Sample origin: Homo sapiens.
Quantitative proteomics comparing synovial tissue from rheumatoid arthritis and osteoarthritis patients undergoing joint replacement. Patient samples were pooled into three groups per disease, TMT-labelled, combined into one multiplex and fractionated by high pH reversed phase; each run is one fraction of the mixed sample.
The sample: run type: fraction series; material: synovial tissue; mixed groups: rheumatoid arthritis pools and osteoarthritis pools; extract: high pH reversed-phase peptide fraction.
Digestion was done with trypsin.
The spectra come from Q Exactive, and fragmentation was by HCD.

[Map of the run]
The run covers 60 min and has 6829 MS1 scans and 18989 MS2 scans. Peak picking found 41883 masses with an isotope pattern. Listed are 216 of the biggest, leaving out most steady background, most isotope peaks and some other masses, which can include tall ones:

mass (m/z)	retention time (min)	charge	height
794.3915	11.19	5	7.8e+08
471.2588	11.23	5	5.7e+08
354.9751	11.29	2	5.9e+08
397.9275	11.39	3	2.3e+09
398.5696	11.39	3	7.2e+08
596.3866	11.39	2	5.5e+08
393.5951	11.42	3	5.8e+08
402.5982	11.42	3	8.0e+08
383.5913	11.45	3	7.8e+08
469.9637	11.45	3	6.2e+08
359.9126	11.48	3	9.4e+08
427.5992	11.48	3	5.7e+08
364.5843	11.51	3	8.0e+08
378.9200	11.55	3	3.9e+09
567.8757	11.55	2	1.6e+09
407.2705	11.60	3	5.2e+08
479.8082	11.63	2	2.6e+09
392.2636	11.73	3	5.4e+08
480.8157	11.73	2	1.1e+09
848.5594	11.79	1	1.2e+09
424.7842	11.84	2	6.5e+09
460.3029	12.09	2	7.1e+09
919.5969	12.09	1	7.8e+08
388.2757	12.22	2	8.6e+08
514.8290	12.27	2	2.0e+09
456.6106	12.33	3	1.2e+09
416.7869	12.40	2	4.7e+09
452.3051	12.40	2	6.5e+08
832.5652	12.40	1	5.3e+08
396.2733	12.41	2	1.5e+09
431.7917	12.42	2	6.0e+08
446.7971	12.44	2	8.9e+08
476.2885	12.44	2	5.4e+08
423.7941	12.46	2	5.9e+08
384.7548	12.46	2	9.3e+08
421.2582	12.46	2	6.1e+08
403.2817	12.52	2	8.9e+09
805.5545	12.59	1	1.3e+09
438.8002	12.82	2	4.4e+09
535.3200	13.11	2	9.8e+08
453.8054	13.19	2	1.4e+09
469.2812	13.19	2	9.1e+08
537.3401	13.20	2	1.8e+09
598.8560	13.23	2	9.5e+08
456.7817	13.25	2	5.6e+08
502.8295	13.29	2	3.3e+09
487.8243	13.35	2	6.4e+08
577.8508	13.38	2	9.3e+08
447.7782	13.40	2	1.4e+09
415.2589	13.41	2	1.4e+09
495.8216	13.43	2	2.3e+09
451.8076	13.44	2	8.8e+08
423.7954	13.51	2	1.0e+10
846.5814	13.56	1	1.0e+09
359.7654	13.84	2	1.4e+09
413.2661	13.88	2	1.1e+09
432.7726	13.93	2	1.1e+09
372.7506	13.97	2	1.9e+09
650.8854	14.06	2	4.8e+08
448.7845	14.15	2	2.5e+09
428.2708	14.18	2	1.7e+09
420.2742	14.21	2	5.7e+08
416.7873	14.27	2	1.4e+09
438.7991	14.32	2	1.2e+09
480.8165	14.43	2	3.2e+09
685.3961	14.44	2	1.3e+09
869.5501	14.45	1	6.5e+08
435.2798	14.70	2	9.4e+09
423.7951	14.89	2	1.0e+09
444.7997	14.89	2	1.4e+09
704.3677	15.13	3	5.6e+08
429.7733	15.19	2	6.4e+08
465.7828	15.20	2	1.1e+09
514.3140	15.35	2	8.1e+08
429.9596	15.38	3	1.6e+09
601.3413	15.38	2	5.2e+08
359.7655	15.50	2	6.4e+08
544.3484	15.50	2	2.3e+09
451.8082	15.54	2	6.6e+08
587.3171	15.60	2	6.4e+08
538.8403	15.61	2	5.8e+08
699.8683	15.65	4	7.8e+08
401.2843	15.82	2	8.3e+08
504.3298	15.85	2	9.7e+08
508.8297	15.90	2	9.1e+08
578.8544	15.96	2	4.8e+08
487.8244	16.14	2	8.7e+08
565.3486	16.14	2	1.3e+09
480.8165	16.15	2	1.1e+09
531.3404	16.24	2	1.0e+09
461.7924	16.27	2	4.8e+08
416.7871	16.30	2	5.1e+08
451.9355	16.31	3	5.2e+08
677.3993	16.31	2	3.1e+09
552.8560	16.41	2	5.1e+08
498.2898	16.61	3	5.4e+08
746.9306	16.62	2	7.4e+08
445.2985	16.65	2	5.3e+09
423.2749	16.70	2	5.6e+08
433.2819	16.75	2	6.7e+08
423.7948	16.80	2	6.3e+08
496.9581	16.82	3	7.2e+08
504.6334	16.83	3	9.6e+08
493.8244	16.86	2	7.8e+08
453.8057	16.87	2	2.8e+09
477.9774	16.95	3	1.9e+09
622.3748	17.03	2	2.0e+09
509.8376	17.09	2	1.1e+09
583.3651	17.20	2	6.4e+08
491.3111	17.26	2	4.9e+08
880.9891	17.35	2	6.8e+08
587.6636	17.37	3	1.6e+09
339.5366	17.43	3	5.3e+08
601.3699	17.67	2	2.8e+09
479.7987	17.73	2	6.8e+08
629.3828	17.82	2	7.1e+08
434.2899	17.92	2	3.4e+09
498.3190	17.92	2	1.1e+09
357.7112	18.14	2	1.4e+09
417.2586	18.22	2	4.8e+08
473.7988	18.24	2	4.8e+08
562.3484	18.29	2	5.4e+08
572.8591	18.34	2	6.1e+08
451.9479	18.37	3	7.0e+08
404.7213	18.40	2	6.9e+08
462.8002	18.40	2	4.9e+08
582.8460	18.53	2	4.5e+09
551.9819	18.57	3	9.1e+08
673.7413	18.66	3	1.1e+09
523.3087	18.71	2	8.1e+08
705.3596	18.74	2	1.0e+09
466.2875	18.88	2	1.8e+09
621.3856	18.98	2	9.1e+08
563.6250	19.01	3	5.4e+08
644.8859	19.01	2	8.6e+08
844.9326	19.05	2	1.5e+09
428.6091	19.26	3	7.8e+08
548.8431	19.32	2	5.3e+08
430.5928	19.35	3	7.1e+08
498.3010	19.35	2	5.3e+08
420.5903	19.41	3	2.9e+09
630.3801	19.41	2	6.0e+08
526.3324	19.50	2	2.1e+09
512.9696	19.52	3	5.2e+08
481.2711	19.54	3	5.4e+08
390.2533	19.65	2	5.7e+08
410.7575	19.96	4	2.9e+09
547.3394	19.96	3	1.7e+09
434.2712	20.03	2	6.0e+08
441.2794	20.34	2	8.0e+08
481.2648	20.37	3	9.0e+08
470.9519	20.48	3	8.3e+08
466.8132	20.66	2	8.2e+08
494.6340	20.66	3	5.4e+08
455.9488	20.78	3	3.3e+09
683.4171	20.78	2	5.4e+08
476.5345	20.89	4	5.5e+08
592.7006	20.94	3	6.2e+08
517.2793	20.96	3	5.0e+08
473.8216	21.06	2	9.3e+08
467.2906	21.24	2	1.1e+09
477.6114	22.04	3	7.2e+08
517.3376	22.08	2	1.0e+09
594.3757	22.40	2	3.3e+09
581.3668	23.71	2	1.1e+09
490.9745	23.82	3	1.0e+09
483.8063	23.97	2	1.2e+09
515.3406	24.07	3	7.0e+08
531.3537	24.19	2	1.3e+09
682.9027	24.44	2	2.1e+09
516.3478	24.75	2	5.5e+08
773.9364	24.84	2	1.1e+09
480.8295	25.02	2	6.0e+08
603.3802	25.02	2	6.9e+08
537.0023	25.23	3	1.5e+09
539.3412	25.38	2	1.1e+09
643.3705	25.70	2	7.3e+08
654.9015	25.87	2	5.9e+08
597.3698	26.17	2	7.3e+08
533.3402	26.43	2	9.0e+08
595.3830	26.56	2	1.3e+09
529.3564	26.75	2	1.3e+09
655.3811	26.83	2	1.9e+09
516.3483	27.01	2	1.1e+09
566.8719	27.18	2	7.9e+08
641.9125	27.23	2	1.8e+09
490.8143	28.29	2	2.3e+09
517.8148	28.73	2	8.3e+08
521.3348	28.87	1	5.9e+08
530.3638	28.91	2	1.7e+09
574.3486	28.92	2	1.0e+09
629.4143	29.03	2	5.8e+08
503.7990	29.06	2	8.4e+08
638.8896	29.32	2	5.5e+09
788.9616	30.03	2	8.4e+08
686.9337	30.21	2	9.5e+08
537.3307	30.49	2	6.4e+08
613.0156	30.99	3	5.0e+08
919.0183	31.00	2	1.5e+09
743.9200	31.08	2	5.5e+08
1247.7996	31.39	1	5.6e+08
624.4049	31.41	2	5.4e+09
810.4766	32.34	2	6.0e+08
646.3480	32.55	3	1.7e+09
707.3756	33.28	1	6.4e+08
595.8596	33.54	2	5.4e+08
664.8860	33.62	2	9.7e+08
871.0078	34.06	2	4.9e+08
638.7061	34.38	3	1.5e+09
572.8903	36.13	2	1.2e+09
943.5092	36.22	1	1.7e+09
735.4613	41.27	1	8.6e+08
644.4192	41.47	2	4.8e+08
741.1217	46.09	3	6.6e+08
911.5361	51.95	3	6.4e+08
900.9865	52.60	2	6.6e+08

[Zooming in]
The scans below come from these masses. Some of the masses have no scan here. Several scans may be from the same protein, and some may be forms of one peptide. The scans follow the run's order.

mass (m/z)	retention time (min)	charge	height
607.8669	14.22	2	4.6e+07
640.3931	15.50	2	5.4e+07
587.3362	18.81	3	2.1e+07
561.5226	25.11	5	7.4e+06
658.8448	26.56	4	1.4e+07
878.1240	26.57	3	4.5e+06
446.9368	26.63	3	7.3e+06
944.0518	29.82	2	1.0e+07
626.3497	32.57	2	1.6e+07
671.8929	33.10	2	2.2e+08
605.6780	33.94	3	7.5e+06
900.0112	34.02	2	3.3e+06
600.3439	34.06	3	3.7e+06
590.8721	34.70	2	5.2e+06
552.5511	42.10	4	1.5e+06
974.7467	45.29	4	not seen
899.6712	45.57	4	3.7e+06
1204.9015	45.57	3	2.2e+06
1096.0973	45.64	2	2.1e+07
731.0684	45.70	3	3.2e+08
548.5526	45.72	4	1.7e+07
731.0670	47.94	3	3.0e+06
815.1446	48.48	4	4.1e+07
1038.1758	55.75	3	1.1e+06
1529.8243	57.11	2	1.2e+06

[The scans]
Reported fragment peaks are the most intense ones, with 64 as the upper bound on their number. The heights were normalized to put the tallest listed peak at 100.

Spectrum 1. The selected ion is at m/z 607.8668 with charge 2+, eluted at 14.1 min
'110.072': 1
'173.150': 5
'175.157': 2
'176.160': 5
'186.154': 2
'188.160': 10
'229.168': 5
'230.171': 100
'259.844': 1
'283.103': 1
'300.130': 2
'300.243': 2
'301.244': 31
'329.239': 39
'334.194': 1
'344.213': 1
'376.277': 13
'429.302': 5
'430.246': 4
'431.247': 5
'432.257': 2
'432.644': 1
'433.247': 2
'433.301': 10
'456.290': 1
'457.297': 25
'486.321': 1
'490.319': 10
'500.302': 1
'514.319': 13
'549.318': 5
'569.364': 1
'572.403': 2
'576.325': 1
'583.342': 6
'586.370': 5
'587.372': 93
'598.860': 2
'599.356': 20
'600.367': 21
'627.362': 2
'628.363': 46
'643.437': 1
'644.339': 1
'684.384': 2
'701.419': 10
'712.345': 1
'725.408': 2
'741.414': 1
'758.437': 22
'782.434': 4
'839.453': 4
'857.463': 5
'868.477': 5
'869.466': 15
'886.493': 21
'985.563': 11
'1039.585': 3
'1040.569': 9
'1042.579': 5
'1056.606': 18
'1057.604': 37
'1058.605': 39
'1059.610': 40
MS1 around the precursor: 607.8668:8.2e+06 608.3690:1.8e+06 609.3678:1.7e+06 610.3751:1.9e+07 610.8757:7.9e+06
Marked peaks:
- y1 +K(tmt), 376.28
- y2 +G, 433.30
- y3 +G, 490.32
- y4 +P, 587.37
- y5 +N, 701.42
- y6 +G, 758.44
- y7 +Q, 886.49
- b1 +(tmt)-V, 329.24
- b2 +Q, 457.30
- b3 +G, 514.32
- b4 +N, 628.36
- b5 +P, 725.41
- b6 +G, 782.43
- b7 +G, 839.45
- y4-H2O, 569.36
- y5-NH3, 684.38
- y6-NH3, 741.41
- y7-NH3, 869.47
- a1, 301.24
- a2, 429.30
- a3, 486.32
- a4, 600.37
- parent-H2O++, 598.86
- parent-NH3++, 599.36
- int(QGN), 300.13
- intact tag, 230.17
Assignment: (tmt)-VQGNPGGK(tmt), 0.99

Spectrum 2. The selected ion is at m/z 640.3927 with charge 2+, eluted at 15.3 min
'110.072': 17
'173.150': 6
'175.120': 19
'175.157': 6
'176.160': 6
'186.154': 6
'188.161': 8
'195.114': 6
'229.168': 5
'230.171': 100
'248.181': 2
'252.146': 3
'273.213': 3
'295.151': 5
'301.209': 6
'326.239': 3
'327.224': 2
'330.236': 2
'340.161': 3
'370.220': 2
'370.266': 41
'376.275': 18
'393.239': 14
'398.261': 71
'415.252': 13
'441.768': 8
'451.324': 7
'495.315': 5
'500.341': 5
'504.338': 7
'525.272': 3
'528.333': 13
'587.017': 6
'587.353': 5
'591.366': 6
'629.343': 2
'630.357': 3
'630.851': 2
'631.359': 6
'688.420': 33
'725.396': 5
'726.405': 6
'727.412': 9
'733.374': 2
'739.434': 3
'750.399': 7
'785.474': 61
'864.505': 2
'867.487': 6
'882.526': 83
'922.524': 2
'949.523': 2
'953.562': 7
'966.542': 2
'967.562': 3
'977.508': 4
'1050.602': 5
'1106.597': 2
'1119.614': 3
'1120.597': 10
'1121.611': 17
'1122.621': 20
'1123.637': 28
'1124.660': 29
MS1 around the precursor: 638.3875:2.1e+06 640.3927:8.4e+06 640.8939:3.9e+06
Marked peaks:
- y1 +K(tmt), 376.28
- y2 +Q, 504.34
- y3 +S, 591.37
- y4 +P, 688.42
- y5 +P, 785.47
- y5++, 393.24
- y6 +P, 882.53
- y6++, 441.77
- y7 +A, 953.56
- b1 +(tmt)-P, 327.22
- b2 +A, 398.26
- b3 +P, 495.32
- y6-H2O, 864.51
- a2, 370.27
- int(PP), 195.11
- intact tag, 230.17
Assignment: (tmt)-PAPPPSQK(tmt), 0.99

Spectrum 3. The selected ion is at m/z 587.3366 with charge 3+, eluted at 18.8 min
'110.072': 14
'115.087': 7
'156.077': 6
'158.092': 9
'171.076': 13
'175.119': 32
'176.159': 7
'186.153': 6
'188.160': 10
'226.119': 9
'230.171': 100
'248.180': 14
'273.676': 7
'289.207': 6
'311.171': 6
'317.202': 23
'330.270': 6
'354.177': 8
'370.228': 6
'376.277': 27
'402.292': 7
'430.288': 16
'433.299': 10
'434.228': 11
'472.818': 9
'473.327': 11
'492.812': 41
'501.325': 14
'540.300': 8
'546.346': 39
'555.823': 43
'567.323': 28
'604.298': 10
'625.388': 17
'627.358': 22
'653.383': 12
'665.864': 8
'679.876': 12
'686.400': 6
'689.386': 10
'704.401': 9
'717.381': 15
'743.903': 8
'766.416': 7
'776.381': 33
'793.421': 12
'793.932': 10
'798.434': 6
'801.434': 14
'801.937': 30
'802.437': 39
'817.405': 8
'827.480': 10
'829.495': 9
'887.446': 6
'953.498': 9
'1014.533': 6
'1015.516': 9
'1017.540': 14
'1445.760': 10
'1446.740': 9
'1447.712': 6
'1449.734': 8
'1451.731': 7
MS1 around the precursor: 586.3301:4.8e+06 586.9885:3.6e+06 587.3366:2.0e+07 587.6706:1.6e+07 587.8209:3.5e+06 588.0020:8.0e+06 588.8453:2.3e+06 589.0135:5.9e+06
Marked peaks:
- y1 +R, 175.12
- y5, 627.36
- y6++ +K(tmt), 492.81
- y9++ +AC(cam)D, 665.86
- b1 +(tmt)-S, 317.20
- b2 +I, 430.29
- b3 +A, 501.33
- b5 +C(cam)D, 776.38
- b6++ +K(tmt), 567.32
- b8++ +PQ, 679.88
- b9++ +Q, 743.90
- y1-NH3, 158.09
- a1, 289.21
- a2, 402.29
- a3, 473.33
- int(PQQ), 354.18
- intact tag, 230.17
Assignment: (tmt)-SIAC(cam)DK(tmt)PQQVR, 0.99

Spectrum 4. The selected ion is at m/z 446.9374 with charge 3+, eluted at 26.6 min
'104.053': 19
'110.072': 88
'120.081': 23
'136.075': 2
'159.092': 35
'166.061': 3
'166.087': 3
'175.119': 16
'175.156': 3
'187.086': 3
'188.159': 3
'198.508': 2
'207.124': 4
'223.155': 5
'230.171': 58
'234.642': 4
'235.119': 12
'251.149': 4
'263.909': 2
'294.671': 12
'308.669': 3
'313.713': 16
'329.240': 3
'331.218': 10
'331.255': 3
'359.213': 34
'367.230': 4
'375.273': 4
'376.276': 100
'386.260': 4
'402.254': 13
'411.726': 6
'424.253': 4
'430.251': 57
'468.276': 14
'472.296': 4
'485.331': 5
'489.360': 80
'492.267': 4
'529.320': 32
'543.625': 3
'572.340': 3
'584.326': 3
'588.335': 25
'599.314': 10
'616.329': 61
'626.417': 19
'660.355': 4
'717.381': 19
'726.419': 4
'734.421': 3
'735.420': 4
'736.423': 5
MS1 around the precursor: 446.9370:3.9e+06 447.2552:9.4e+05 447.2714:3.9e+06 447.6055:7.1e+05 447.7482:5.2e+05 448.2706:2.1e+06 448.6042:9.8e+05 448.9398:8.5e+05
Marked peaks:
- y1 +K(tmt), 376.28
- y2 +I, 489.36
- y3 +H, 626.42
- y3++, 313.71
- b1 +(tmt)-E, 359.21
- b2 +A, 430.25
- b3 +W, 616.33
- a1, 331.22
- a2, 402.25
- a3, 588.34
- int(PH-CO), 207.12
- int(HI-CO), 223.16
- int(PH), 235.12
- int(HI), 251.15
- imm. H, 110.07
- imm. W, 159.09
- intact tag, 230.17
Assignment: (tmt)-EAWPHIK(tmt), 0.95

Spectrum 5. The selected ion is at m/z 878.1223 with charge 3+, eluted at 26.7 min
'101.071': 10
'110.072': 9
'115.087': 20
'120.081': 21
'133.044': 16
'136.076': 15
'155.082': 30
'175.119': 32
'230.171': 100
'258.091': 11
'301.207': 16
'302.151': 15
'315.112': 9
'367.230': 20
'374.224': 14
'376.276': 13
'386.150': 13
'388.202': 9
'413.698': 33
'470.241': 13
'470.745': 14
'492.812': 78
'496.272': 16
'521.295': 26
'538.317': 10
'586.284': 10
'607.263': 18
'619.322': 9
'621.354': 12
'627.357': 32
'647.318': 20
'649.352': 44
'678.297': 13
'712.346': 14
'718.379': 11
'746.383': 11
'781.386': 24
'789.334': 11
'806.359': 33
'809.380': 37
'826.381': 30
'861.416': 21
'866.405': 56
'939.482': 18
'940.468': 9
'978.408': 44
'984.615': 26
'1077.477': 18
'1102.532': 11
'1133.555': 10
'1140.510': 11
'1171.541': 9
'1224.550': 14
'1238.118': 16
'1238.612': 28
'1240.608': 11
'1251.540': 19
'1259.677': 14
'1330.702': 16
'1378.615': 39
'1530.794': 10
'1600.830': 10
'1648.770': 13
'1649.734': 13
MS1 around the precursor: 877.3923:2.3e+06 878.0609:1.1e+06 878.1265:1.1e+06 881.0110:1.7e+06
Against scan 3, this peptide measures about 872.36 Da heavier. Recurring here: that scan's y1, y5 and y6++.
Marked peaks:
- y1 +R, 175.12
- y5, 627.36
- y6 +K(tmt), 984.62
- y6++, 492.81
- y8 +C(cam)D, 1259.68
- y9 +A, 1330.70
- b1 +(tmt)-H, 367.23
- b2 +E, 496.27
- b4 +SE, 712.35
- b5 +N, 826.38
- b5++, 413.70
- b6 +L, 939.48
- b6++, 470.24
- b7 +Y, 1102.53
- b8-H2O++, 586.28
- imm. Q, 101.07
- imm. H, 110.07
- imm. C(cam), 133.04
- imm. Y, 136.08
- intact tag, 230.17
- b6++ 13C, 470.75
Assignment: (tmt)-HESENLYSIAC(cam)DK(tmt)PQQVR, 0.99
Another precursor seems to contribute: (tmt)-GSFQC(cam)GPC(cam)QPGFVGDQASGC(cam)QR (3+, m/z 877.06): b2 374.22, b3 521.30, y5 607.26, b4 649.35, y6 678.30, y7 806.36, b5 809.38, b6 866.41, y9 978.41, y10 1077.48, y11 1224.55, b9 1251.54, y13 1378.62

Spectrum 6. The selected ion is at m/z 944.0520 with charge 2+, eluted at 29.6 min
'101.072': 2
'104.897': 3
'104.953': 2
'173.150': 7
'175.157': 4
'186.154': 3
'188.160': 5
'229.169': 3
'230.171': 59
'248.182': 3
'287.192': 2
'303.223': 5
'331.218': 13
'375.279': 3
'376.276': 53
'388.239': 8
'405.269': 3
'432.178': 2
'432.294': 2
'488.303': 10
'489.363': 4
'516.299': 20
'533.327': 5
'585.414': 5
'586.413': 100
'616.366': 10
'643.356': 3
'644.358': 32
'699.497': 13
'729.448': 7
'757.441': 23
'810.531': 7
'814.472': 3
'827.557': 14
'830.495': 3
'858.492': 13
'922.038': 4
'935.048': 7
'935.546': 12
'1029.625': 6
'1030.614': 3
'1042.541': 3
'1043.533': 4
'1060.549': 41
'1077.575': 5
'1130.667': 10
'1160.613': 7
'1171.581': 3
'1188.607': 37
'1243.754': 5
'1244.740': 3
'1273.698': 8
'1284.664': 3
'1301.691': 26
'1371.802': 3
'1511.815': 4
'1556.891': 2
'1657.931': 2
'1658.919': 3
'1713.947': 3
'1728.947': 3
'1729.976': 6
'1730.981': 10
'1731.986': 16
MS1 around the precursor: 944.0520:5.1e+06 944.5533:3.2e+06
Marked peaks:
- y1 +K(tmt), 376.28
- y2 +I, 489.36
- y3 +P, 586.41
- y4 +L, 699.50
- y5 +Q, 827.56
- y7 +SD, 1029.63
- y8 +T, 1130.67
- y9 +L, 1243.75
- y10 +Q, 1371.80
- y12 +GQ, 1556.89
- b1 +(tmt)-T, 331.22
- b2 +G, 388.24
- b3 +Q, 516.30
- b4 +Q, 644.36
- b5 +L, 757.44
- b6 +T, 858.49
- b8 +SD, 1060.55
- b9 +Q, 1188.61
- b10 +L, 1301.69
- y5-NH3, 810.53
- b8-H2O, 1042.54
- b9-NH3, 1171.58
- b10-NH3, 1284.66
- a1, 303.22
- a3, 488.30
- a4, 616.37
- a5, 729.45
- a6, 830.50
- a9, 1160.61
- a10, 1273.70
- parent-H2O++, 935.05
- parent-NH3++, 935.55
- imm. Q, 101.07
- intact tag, 230.17
Assignment: (tmt)-TGQQLTSDQLPIK(tmt), 0.99

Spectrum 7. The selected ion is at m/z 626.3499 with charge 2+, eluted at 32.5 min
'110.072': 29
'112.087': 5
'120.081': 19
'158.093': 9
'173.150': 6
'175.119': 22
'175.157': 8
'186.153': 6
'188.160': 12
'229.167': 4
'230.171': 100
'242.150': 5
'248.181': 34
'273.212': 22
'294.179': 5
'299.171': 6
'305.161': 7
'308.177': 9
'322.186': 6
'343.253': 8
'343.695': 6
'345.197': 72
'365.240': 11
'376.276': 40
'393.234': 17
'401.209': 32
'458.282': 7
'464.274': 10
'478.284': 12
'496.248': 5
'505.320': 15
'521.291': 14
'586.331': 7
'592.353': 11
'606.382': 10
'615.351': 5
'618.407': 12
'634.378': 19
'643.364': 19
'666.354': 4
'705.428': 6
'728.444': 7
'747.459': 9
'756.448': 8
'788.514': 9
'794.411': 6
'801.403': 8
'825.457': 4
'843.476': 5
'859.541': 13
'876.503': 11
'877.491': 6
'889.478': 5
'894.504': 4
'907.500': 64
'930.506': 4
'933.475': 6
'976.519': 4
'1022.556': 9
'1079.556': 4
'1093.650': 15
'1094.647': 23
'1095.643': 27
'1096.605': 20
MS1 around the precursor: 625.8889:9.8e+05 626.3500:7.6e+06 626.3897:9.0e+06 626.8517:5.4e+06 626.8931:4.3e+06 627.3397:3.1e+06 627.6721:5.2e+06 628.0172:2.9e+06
Marked peaks:
- y1 +R, 175.12
- y2 +F, 322.19
- y4 +SS, 496.25
- y6 +GI, 666.35
- y7 +Q, 794.41
- y8 +L, 907.50
- b1 +(tmt)-N(deam), 345.20
- b2 +L, 458.28
- b3 +Q, 586.33
- b4 +G, 643.36
- b5 +I, 756.45
- b6 +S, 843.48
- b7 +S, 930.51
- y1-NH3, 158.09
- y2-NH3, 305.16
- y8-H2O, 889.48
- b6-H2O, 825.46
- a5, 728.44
- int(LQG), 299.17
- imm. R-NH3, 112.09
- imm. F, 120.08
- intact tag, 230.17
Assignment: (tmt)-N(deam)LQGISSFR, 0.99

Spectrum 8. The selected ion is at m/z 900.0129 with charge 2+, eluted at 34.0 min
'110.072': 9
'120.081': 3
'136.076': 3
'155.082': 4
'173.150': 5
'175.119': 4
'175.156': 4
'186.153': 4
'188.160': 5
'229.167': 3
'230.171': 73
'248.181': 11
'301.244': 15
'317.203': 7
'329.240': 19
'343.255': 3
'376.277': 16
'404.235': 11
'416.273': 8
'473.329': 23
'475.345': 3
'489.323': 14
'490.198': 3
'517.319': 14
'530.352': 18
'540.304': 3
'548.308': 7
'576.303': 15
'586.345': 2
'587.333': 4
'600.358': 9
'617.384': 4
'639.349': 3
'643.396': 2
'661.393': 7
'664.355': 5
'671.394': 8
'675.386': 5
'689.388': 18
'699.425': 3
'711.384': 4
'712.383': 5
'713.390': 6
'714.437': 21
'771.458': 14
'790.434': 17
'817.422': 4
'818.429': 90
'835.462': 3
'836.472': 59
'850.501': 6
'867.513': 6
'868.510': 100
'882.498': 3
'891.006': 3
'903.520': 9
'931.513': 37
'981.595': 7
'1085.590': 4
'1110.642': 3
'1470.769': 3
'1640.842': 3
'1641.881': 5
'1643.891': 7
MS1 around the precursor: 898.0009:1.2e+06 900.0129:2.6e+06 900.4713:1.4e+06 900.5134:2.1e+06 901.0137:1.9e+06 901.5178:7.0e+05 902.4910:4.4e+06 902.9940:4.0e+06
Marked peaks:
- y1 +K(tmt), 376.28
- y2 +P, 473.33
- y3 +G, 530.35
- y4 +S, 617.38
- y5 +P, 714.44
- y6 +G, 771.46
- y7 +P, 868.51
- y8 +I, 981.60
- y9 +E, 1110.64
- b1 +(tmt)-V, 329.24
- b2 +S, 416.27
- b3 +C(cam), 576.30
- b4 +L, 689.39
- b5 +E, 818.43
- b6 +I, 931.51
- b8 +PG, 1085.59
- y4-NH3, 600.36
- y7-H2O, 850.50
- a1, 301.24
- a3, 548.31
- a4, 661.39
- a5, 790.43
- a6, 903.52
- parent-H2O++, 891.01
- int(PG), 155.08
- int(SC(cam)LE), 490.20
- intact tag, 230.17
Assignment: (tmt)-VSC(cam)LEIPGPSGPK(tmt), 0.99

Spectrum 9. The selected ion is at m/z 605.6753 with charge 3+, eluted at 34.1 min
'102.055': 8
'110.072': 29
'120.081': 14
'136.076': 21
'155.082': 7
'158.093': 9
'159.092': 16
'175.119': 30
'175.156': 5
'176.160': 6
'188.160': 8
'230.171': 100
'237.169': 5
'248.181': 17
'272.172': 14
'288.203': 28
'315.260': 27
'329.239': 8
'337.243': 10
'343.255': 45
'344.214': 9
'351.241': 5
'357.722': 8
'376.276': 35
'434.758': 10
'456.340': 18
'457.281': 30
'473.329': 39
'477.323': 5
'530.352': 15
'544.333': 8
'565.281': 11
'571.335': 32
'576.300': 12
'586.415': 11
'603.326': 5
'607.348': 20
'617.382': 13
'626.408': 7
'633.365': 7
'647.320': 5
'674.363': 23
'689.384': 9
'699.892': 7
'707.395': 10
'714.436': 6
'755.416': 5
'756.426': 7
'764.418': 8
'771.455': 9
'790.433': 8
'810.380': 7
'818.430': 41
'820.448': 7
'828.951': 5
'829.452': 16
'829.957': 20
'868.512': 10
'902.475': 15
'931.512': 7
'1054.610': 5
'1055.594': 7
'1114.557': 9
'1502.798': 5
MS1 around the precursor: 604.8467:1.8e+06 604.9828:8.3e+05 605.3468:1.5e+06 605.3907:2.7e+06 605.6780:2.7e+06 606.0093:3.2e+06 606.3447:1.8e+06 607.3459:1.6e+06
Relative to scan 8, this peptide measures about 15.99 Da heavier. Shared peaks include scan 8's b5, b6, y1, y2, y3, y4, y5 and y6.
Marked peaks:
- y1 +K(tmt), 376.28
- y2 +P, 473.33
- y2++, 237.17
- y3 +G, 530.35
- y4 +S, 617.38
- y5 +P, 714.44
- y5++, 357.72
- y6 +G, 771.46
- b1 +(tmt)-V, 329.24
- b3 +SC(cam), 576.30
- b4 +L, 689.38
- b5 +E, 818.43
- b6 +I, 931.51
- a5, 790.43
- imm. E, 102.06
- intact tag, 230.17
Assignment: (tmt)-VSC(cam)LEIP(ox)GPSGPK(tmt), 0.65 or other, 0.35

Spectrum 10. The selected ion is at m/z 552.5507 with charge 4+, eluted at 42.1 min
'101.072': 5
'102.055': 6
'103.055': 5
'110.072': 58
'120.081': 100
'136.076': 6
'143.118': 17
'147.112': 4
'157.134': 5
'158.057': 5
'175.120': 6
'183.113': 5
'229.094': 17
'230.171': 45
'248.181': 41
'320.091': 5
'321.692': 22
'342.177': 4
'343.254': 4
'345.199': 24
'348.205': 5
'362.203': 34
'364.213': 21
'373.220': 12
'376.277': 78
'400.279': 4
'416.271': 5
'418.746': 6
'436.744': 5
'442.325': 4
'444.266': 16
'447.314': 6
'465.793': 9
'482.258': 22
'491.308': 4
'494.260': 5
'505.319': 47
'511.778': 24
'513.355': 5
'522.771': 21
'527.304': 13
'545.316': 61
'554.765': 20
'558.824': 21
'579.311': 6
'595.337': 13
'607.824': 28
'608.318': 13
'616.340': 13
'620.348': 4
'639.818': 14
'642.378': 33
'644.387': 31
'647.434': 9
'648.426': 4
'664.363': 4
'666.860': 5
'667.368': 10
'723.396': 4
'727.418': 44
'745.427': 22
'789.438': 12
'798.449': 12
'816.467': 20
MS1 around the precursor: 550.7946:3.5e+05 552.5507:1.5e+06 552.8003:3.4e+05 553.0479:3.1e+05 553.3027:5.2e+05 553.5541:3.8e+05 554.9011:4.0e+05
Marked peaks:
- y1 +K(tmt), 376.28
- y2 +E, 505.32
- y3 +H, 642.38
- y3++, 321.69
- y4 +F, 789.44
- y7++ +GDM(ox), 554.77
- y9++ +GI, 639.82
- b1 +(tmt)-D, 345.20
- b2 +V, 444.27
- b3 +T, 545.32
- b4 +V, 644.39
- b5 +T, 745.43
- b6 +A, 816.47
- y7-CH4SO++, 522.77
- y9-CH4SO++, 607.82
- b3-H2O, 527.30
- b5-H2O, 727.42
- b6-H2O, 798.45
- a2, 416.27
- int(GDM(ox)), 320.09
- imm. E, 102.06
- imm. H, 110.07
- imm. F, 120.08
- intact tag, 230.17
Assignment: (tmt)-DVTVTAIGIGDM(ox)FHEK(tmt), 0.99

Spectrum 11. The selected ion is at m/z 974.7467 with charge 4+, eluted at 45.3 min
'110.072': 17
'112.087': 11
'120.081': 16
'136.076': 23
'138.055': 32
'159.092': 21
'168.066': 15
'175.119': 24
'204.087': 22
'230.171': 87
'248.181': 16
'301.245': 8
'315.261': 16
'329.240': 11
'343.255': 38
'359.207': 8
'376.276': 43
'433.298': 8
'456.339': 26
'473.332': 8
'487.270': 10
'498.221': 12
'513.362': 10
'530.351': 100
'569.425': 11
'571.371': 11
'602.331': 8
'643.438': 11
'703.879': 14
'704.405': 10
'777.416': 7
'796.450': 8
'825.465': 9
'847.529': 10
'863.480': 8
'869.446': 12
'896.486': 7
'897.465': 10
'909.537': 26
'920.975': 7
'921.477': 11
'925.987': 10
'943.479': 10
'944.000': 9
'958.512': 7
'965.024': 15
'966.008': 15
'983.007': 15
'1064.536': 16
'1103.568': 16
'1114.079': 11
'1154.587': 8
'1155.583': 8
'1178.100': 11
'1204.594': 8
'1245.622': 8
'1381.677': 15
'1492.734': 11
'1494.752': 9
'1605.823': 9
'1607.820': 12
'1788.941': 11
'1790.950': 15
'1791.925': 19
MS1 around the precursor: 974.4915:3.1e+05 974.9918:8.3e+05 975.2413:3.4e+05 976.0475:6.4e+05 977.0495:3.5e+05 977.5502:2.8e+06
Marked peaks:
- y1 +K(tmt), 376.28
- y2 +G, 433.30
- y3 +P, 530.35
- y4 +I, 643.44
- b2 +(tmt)-QE, 487.27
- b6, 958.51
- b14++, 869.45
- b15++ +I, 925.99
- b16++ +N, 983.01
- b17++ +Y, 1064.54
- b18++ +V, 1114.08
- b19++ +Q, 1178.10
- imm. H, 110.07
- imm. F, 120.08
- imm. Y, 136.08
- imm. W, 159.09
- intact tag, 230.17
Assignment: (tmt)-QEPVQFGEIGGHTQINYVQWYEC(cam)GTTIPGK(tmt) isolated at M+1, 0.90

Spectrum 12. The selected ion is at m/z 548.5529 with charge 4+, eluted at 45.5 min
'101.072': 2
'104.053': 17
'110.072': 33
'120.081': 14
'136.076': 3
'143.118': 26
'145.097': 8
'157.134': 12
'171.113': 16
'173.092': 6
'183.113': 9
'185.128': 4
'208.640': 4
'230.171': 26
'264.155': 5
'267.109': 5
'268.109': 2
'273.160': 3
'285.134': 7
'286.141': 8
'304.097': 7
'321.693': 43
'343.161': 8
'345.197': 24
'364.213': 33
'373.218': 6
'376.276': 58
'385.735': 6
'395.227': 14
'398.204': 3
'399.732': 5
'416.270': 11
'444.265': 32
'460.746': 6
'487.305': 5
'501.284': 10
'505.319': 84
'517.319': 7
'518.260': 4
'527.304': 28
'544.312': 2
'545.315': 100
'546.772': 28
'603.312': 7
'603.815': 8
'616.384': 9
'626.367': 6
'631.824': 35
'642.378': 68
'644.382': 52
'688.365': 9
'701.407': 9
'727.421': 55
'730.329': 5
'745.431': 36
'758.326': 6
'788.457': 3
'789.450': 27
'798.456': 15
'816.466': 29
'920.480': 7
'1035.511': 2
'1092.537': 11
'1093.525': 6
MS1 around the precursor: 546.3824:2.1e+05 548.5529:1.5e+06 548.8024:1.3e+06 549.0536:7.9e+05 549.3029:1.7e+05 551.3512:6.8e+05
Against scan 10, the neutral mass is about 15.99 Da lighter. The peaks in common include that scan's b4, b5, b6, y1, y2, y3, y3++ and y4. Moved by the same mass, divided by the ion's charge: scan 10's y7++ to 546.77, y9++ to 631.82.
Marked peaks:
- y1 +K(tmt), 376.28
- y2 +E, 505.32
- y3 +H, 642.38
- y3++, 321.69
- y4 +F, 789.45
- y4++, 395.23
- y5 +M, 920.48
- y5++, 460.75
- y6 +D, 1035.51
- y6++, 518.26
- y7 +G, 1092.54
- y7++, 546.77
- y8++ +I, 603.31
- y9++ +G, 631.82
- y10++ +I, 688.37
- b1 +(tmt)-D, 345.20
- b2 +V, 444.27
- b3 +T, 545.32
- b4 +V, 644.38
- b5 +T, 745.43
- b6 +A, 816.47
- y2-H2O, 487.31
- b3-H2O, 527.30
- b4-H2O, 626.37
- b5-H2O, 727.42
- b6-H2O, 798.46
- a2, 416.27
- a3, 517.32
- a4, 616.38
- int(IG-CO), 143.12
- int(TA-CO), 145.10
- int(AI-CO), 157.13
- int(IG), 171.11
- int(TA), 173.09
- int(AI), 185.13
- int(HE), 267.11
- int(FH), 285.13
- int(IGD), 286.14
- int(GDM), 304.10
- int(GIGD), 343.16
- imm. M, 104.05
- imm. H, 110.07
- imm. F, 120.08
- intact tag, 230.17
- y8++ 13C, 603.82
Assignment: (tmt)-DVTVTAIGIGDMFHEK(tmt), 0.99

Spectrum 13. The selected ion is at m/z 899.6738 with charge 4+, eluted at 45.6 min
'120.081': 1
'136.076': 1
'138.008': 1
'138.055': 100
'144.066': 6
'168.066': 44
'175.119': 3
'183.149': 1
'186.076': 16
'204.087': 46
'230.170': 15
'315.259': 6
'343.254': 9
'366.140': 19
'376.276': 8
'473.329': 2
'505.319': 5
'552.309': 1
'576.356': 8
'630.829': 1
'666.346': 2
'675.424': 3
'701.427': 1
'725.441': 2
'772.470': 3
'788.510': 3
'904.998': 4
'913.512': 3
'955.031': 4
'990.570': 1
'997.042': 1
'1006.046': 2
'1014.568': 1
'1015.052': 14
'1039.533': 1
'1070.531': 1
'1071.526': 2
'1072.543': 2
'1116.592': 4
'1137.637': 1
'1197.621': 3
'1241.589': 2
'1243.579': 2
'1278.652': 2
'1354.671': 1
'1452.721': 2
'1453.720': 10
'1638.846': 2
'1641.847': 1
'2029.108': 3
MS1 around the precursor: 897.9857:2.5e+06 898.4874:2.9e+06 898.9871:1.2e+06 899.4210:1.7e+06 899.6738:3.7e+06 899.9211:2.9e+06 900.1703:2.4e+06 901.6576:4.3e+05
Marked peaks:
- y1 +K(tmt), 376.28
- y2 +E, 505.32
- y3 +A, 576.36
- y4 +V, 675.42
- y5 +L, 788.51
- y7 +SD, 990.57
- y8 +F, 1137.64
- oxonium HexNAc fragment, 138.06
- oxonium HexNAc fragment, 144.07
- oxonium HexNAc-2H2O, 168.07
- oxonium HexNAc-H2O, 186.08
- oxonium HexNAc, 204.09
- oxonium HexHexNAc, 366.14
- Y0++, 913.51
- Y1++, 1015.05
- Y2++, 1116.59
- Y3++, 1197.62
- Y4++, 1278.65
- Y1, 2029.11
- imm. F, 120.08
- intact tag, 230.17
Assignment: (tmt)-NMTLFSDLVAEK(tmt) plus an N-glycan near 1769 Da; its composition is open, taking the precursor as the M+1 isotope peak, 0.90

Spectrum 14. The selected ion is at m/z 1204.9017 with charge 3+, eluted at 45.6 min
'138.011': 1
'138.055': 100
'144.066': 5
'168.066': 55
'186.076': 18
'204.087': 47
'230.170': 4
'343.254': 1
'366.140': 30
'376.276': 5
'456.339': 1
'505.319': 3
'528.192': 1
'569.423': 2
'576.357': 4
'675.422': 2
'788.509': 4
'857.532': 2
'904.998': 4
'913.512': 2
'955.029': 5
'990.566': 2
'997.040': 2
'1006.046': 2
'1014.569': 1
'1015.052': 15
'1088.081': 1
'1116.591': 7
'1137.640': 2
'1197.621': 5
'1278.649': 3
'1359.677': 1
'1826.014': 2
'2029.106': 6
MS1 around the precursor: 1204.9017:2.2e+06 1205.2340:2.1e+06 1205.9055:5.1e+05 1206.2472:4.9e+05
Marked peaks:
- y1 +K(tmt), 376.28
- y2 +E, 505.32
- y3 +A, 576.36
- y4 +V, 675.42
- y5 +L, 788.51
- y7 +SD, 990.57
- y8 +F, 1137.64
- oxonium HexNAc fragment, 138.06
- oxonium HexNAc fragment, 144.07
- oxonium HexNAc-2H2O, 168.07
- oxonium HexNAc-H2O, 186.08
- oxonium HexNAc, 204.09
- oxonium HexHexNAc, 366.14
- oxonium Hex2HexNAc, 528.19
- Y0++, 913.51
- Y1++, 1015.05
- Y2++, 1116.59
- Y3++, 1197.62
- Y4++, 1278.65
- Y5++, 1359.68
- Y0, 1826.01
- Y1, 2029.11
- intact tag, 230.17
Assignment: (tmt)-NMTLFSDLVAEK(tmt) plus an N-glycan near 1785 Da; its composition is open, taking the precursor as the M+2 isotope peak, 0.90

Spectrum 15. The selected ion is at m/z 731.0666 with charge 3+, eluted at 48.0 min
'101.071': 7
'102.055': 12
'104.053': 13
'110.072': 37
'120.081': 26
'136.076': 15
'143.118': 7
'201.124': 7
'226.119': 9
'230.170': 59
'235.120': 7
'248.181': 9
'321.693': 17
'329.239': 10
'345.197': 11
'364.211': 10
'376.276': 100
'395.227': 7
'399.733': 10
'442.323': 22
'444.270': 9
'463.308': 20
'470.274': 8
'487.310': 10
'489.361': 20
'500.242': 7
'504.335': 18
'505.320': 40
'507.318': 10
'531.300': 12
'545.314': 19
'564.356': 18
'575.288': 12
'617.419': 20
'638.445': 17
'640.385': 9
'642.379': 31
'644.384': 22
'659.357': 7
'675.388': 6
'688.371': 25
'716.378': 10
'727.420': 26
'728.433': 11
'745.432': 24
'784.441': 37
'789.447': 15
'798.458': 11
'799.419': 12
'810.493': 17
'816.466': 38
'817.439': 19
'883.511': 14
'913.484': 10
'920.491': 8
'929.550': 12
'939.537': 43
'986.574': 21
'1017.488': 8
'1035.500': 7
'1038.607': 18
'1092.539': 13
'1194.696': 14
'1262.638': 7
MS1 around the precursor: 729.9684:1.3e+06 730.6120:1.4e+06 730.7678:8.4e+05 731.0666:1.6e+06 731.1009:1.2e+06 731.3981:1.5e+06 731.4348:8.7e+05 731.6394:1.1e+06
Same neutral mass as scan 12, in a different charge state, but 3 min later. The peaks in common include that scan's y2, y3, y3++, y4, y4++, y5, y7 and y10++.
Marked peaks:
- y1 +K(tmt), 376.28
- y2 +E, 505.32
- y3 +H, 642.38
- y3++, 321.69
- y4 +F, 789.45
- y4++, 395.23
- y5 +M, 920.49
- y7 +GD, 1092.54
- y9 +GI, 1262.64
- y10++ +I, 688.37
- b1 +(tmt)-D, 345.20
- b2 +V, 444.27
- b3 +T, 545.31
- b4 +V, 644.38
- b5 +T, 745.43
- b6 +A, 816.47
- b7 +I, 929.55
- b8 +G, 986.57
- y2-H2O, 487.31
- b5-H2O, 727.42
- b6-H2O, 798.46
- int(VT), 201.12
- imm. E, 102.06
- imm. M, 104.05
- imm. H, 110.07
- imm. F, 120.08
- intact tag, 230.17
Assignment: (tmt)-DVTVTAIGIGDMFHEK(tmt), 0.99

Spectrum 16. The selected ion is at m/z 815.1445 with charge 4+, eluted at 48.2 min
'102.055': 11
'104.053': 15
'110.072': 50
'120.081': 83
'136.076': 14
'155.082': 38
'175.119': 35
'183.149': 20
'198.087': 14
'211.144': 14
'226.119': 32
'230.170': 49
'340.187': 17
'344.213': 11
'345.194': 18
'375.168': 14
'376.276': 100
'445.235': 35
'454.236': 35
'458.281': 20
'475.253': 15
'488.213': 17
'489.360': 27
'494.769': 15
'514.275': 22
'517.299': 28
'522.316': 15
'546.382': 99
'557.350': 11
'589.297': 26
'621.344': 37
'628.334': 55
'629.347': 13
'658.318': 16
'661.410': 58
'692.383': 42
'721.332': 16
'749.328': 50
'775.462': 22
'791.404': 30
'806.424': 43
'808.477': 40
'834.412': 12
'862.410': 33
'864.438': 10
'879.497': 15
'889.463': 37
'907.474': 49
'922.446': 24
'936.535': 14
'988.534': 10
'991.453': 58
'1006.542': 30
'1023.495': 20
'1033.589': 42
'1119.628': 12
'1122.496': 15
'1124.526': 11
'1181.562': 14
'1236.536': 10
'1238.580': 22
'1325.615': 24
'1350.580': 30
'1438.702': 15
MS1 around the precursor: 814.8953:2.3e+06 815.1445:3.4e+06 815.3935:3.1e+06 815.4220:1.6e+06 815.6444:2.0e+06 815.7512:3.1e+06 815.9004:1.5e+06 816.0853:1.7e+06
Marked peaks: none
Assignment: unassigned

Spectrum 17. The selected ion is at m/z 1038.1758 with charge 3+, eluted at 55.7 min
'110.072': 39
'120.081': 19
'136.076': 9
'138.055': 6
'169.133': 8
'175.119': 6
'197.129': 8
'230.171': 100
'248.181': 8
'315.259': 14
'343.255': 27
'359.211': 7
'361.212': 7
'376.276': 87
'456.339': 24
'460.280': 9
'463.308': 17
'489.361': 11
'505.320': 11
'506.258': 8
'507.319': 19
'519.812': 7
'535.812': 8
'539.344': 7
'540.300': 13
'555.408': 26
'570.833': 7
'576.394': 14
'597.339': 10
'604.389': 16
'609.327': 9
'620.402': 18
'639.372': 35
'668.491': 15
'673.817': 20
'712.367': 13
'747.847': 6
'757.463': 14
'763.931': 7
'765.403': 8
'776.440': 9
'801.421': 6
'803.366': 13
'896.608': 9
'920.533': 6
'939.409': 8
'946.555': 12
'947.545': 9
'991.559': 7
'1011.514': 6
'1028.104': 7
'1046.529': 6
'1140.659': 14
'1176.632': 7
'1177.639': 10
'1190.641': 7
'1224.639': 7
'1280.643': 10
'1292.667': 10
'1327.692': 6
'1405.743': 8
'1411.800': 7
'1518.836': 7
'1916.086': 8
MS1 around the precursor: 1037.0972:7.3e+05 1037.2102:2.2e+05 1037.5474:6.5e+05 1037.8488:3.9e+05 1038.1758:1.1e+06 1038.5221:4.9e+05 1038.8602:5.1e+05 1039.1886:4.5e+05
Marked peaks:
- y1 +K(tmt), 376.28
- y2 +M, 507.32
- y3 +L, 620.40
- y4 +H, 757.46
- y5 +Y, 920.53
- y6 +A, 991.56
- y8 +C(cam)E, 1280.64
- b1 +(tmt)-M, 361.21
- b2 +V, 460.28
- b3 +H, 597.34
- b4 +N(deam), 712.37
- b7 +GIE, 1011.51
- b7++, 506.26
- b10++ +YGD, 673.82
- b12++ +MQ, 803.37
- imm. H, 110.07
- imm. Y, 136.08
- intact tag, 230.17
Assignment: (tmt)-MVHN(deam)GIEYGDMQLIC(cam)EAYHLMK(tmt) isolated at M+1, 0.90

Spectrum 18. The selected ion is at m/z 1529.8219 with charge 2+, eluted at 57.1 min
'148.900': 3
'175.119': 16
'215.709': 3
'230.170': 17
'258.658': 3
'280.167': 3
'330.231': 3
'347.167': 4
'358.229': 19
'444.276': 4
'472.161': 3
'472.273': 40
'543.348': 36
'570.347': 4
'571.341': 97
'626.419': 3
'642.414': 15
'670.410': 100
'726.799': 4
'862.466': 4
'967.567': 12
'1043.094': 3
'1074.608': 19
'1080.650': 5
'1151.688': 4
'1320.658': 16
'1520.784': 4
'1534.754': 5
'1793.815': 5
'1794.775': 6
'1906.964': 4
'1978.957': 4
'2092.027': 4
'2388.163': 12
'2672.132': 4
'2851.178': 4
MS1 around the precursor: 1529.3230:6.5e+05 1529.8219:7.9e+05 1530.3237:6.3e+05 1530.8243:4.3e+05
Marked peaks:
- y1 +R, 175.12
- y3 +GD, 347.17
- y8, 862.47
- y10 +VL, 1074.61
- y12 +MD, 1320.66
- y14 +VD, 1534.75
- y18, 1906.96
- b1 +(tmt)-Q, 358.23
- b2 +N, 472.27
- b3 +V, 571.34
- b4 +V, 670.41
- b7 +PTV, 967.57
- b8 +L, 1080.65
- b9 +A, 1151.69
- a1, 330.23
- a2, 444.28
- a3, 543.35
- a4, 642.41
- parent-NH3++, 1520.78
- intact tag, 230.17
Assignment: (tmt)-QNVVPTVLALGSDVDMDVLTTLSLGDR isolated at M+1, 0.99

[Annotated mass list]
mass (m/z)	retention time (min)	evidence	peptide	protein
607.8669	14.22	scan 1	(tmt)-VQGNPGGK(tmt)	LPP
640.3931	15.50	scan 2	(tmt)-PAPPPSQK(tmt)	ABI3BP
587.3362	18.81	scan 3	(tmt)-SIAC(cam)DK(tmt)PQQVR	COL6A2
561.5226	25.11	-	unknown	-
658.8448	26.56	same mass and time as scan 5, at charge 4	(tmt)-HESENLYSIAC(cam)DK(tmt)PQQVR	COL6A2
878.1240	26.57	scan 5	(tmt)-HESENLYSIAC(cam)DK(tmt)PQQVR	COL6A2
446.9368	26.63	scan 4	(tmt)-EAWPHIK(tmt)	PGD
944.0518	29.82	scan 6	(tmt)-TGQQLTSDQLPIK(tmt)	ABI3BP
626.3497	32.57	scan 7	(tmt)-N(deam)LQGISSFR	COL6A2
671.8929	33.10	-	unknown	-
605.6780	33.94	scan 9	(tmt)-VSC(cam)LEIP(ox)GPSGPK(tmt) (uncertain)	COL6A2, if the peptide is right
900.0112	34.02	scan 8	(tmt)-VSC(cam)LEIPGPSGPK(tmt)	COL6A2
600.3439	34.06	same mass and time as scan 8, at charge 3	(tmt)-VSC(cam)LEIPGPSGPK(tmt)	COL6A2
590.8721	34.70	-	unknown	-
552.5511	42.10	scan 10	(tmt)-DVTVTAIGIGDM(ox)FHEK(tmt)	COL6A2
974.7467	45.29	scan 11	(tmt)-QEPVQFGEIGGHTQINYVQWYEC(cam)GTTIPGK(tmt) isolated at M+1	ABI3BP
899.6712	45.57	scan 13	(tmt)-NMTLFSDLVAEK(tmt) with an N-glycan of about 1769 Da, composition not settled, taking the precursor as the M+1 isotope peak	COL6A2
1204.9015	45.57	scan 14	(tmt)-NMTLFSDLVAEK(tmt), glycosylated (about 1785 Da of glycan, composition uncertain), taking the precursor as the M+2 isotope peak	COL6A2
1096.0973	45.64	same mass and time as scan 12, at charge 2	(tmt)-DVTVTAIGIGDMFHEK(tmt)	COL6A2
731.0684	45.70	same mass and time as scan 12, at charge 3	(tmt)-DVTVTAIGIGDMFHEK(tmt)	COL6A2
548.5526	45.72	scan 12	(tmt)-DVTVTAIGIGDMFHEK(tmt)	COL6A2
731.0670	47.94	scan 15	(tmt)-DVTVTAIGIGDMFHEK(tmt)	COL6A2
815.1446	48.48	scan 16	unknown	-
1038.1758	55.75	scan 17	(tmt)-MVHN(deam)GIEYGDMQLIC(cam)EAYHLMK(tmt) isolated at M+1	PGD
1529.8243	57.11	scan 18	(tmt)-QNVVPTVLALGSDVDMDVLTTLSLGDR isolated at M+1	COL6A2

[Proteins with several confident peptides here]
- Scans 2, 6 and 11: 3 peptides of Target of Nesh-SH3 (ABI3BP, Q7Z7G0). These scans cover residues 98-105, 1017-1029 and 1038-1067 of its 1068 residues.
- Scans 3, 5, 7, 8, 10, 12, 13, 14, 15 and 18: 7 peptides of Collagen alpha-2(VI) chain (COL6A2, P12110). These scans cover residues 121-129, 249-261, 751-796 and 967-993 of its 1019 residues. Scan 9 may belong here too.
- Scans 4 and 17: 2 peptides of 6-phosphogluconate dehydrogenase, decarboxylating (PGD, P52209). These scans cover residues 148-154 and 185-206 of its 483 residues.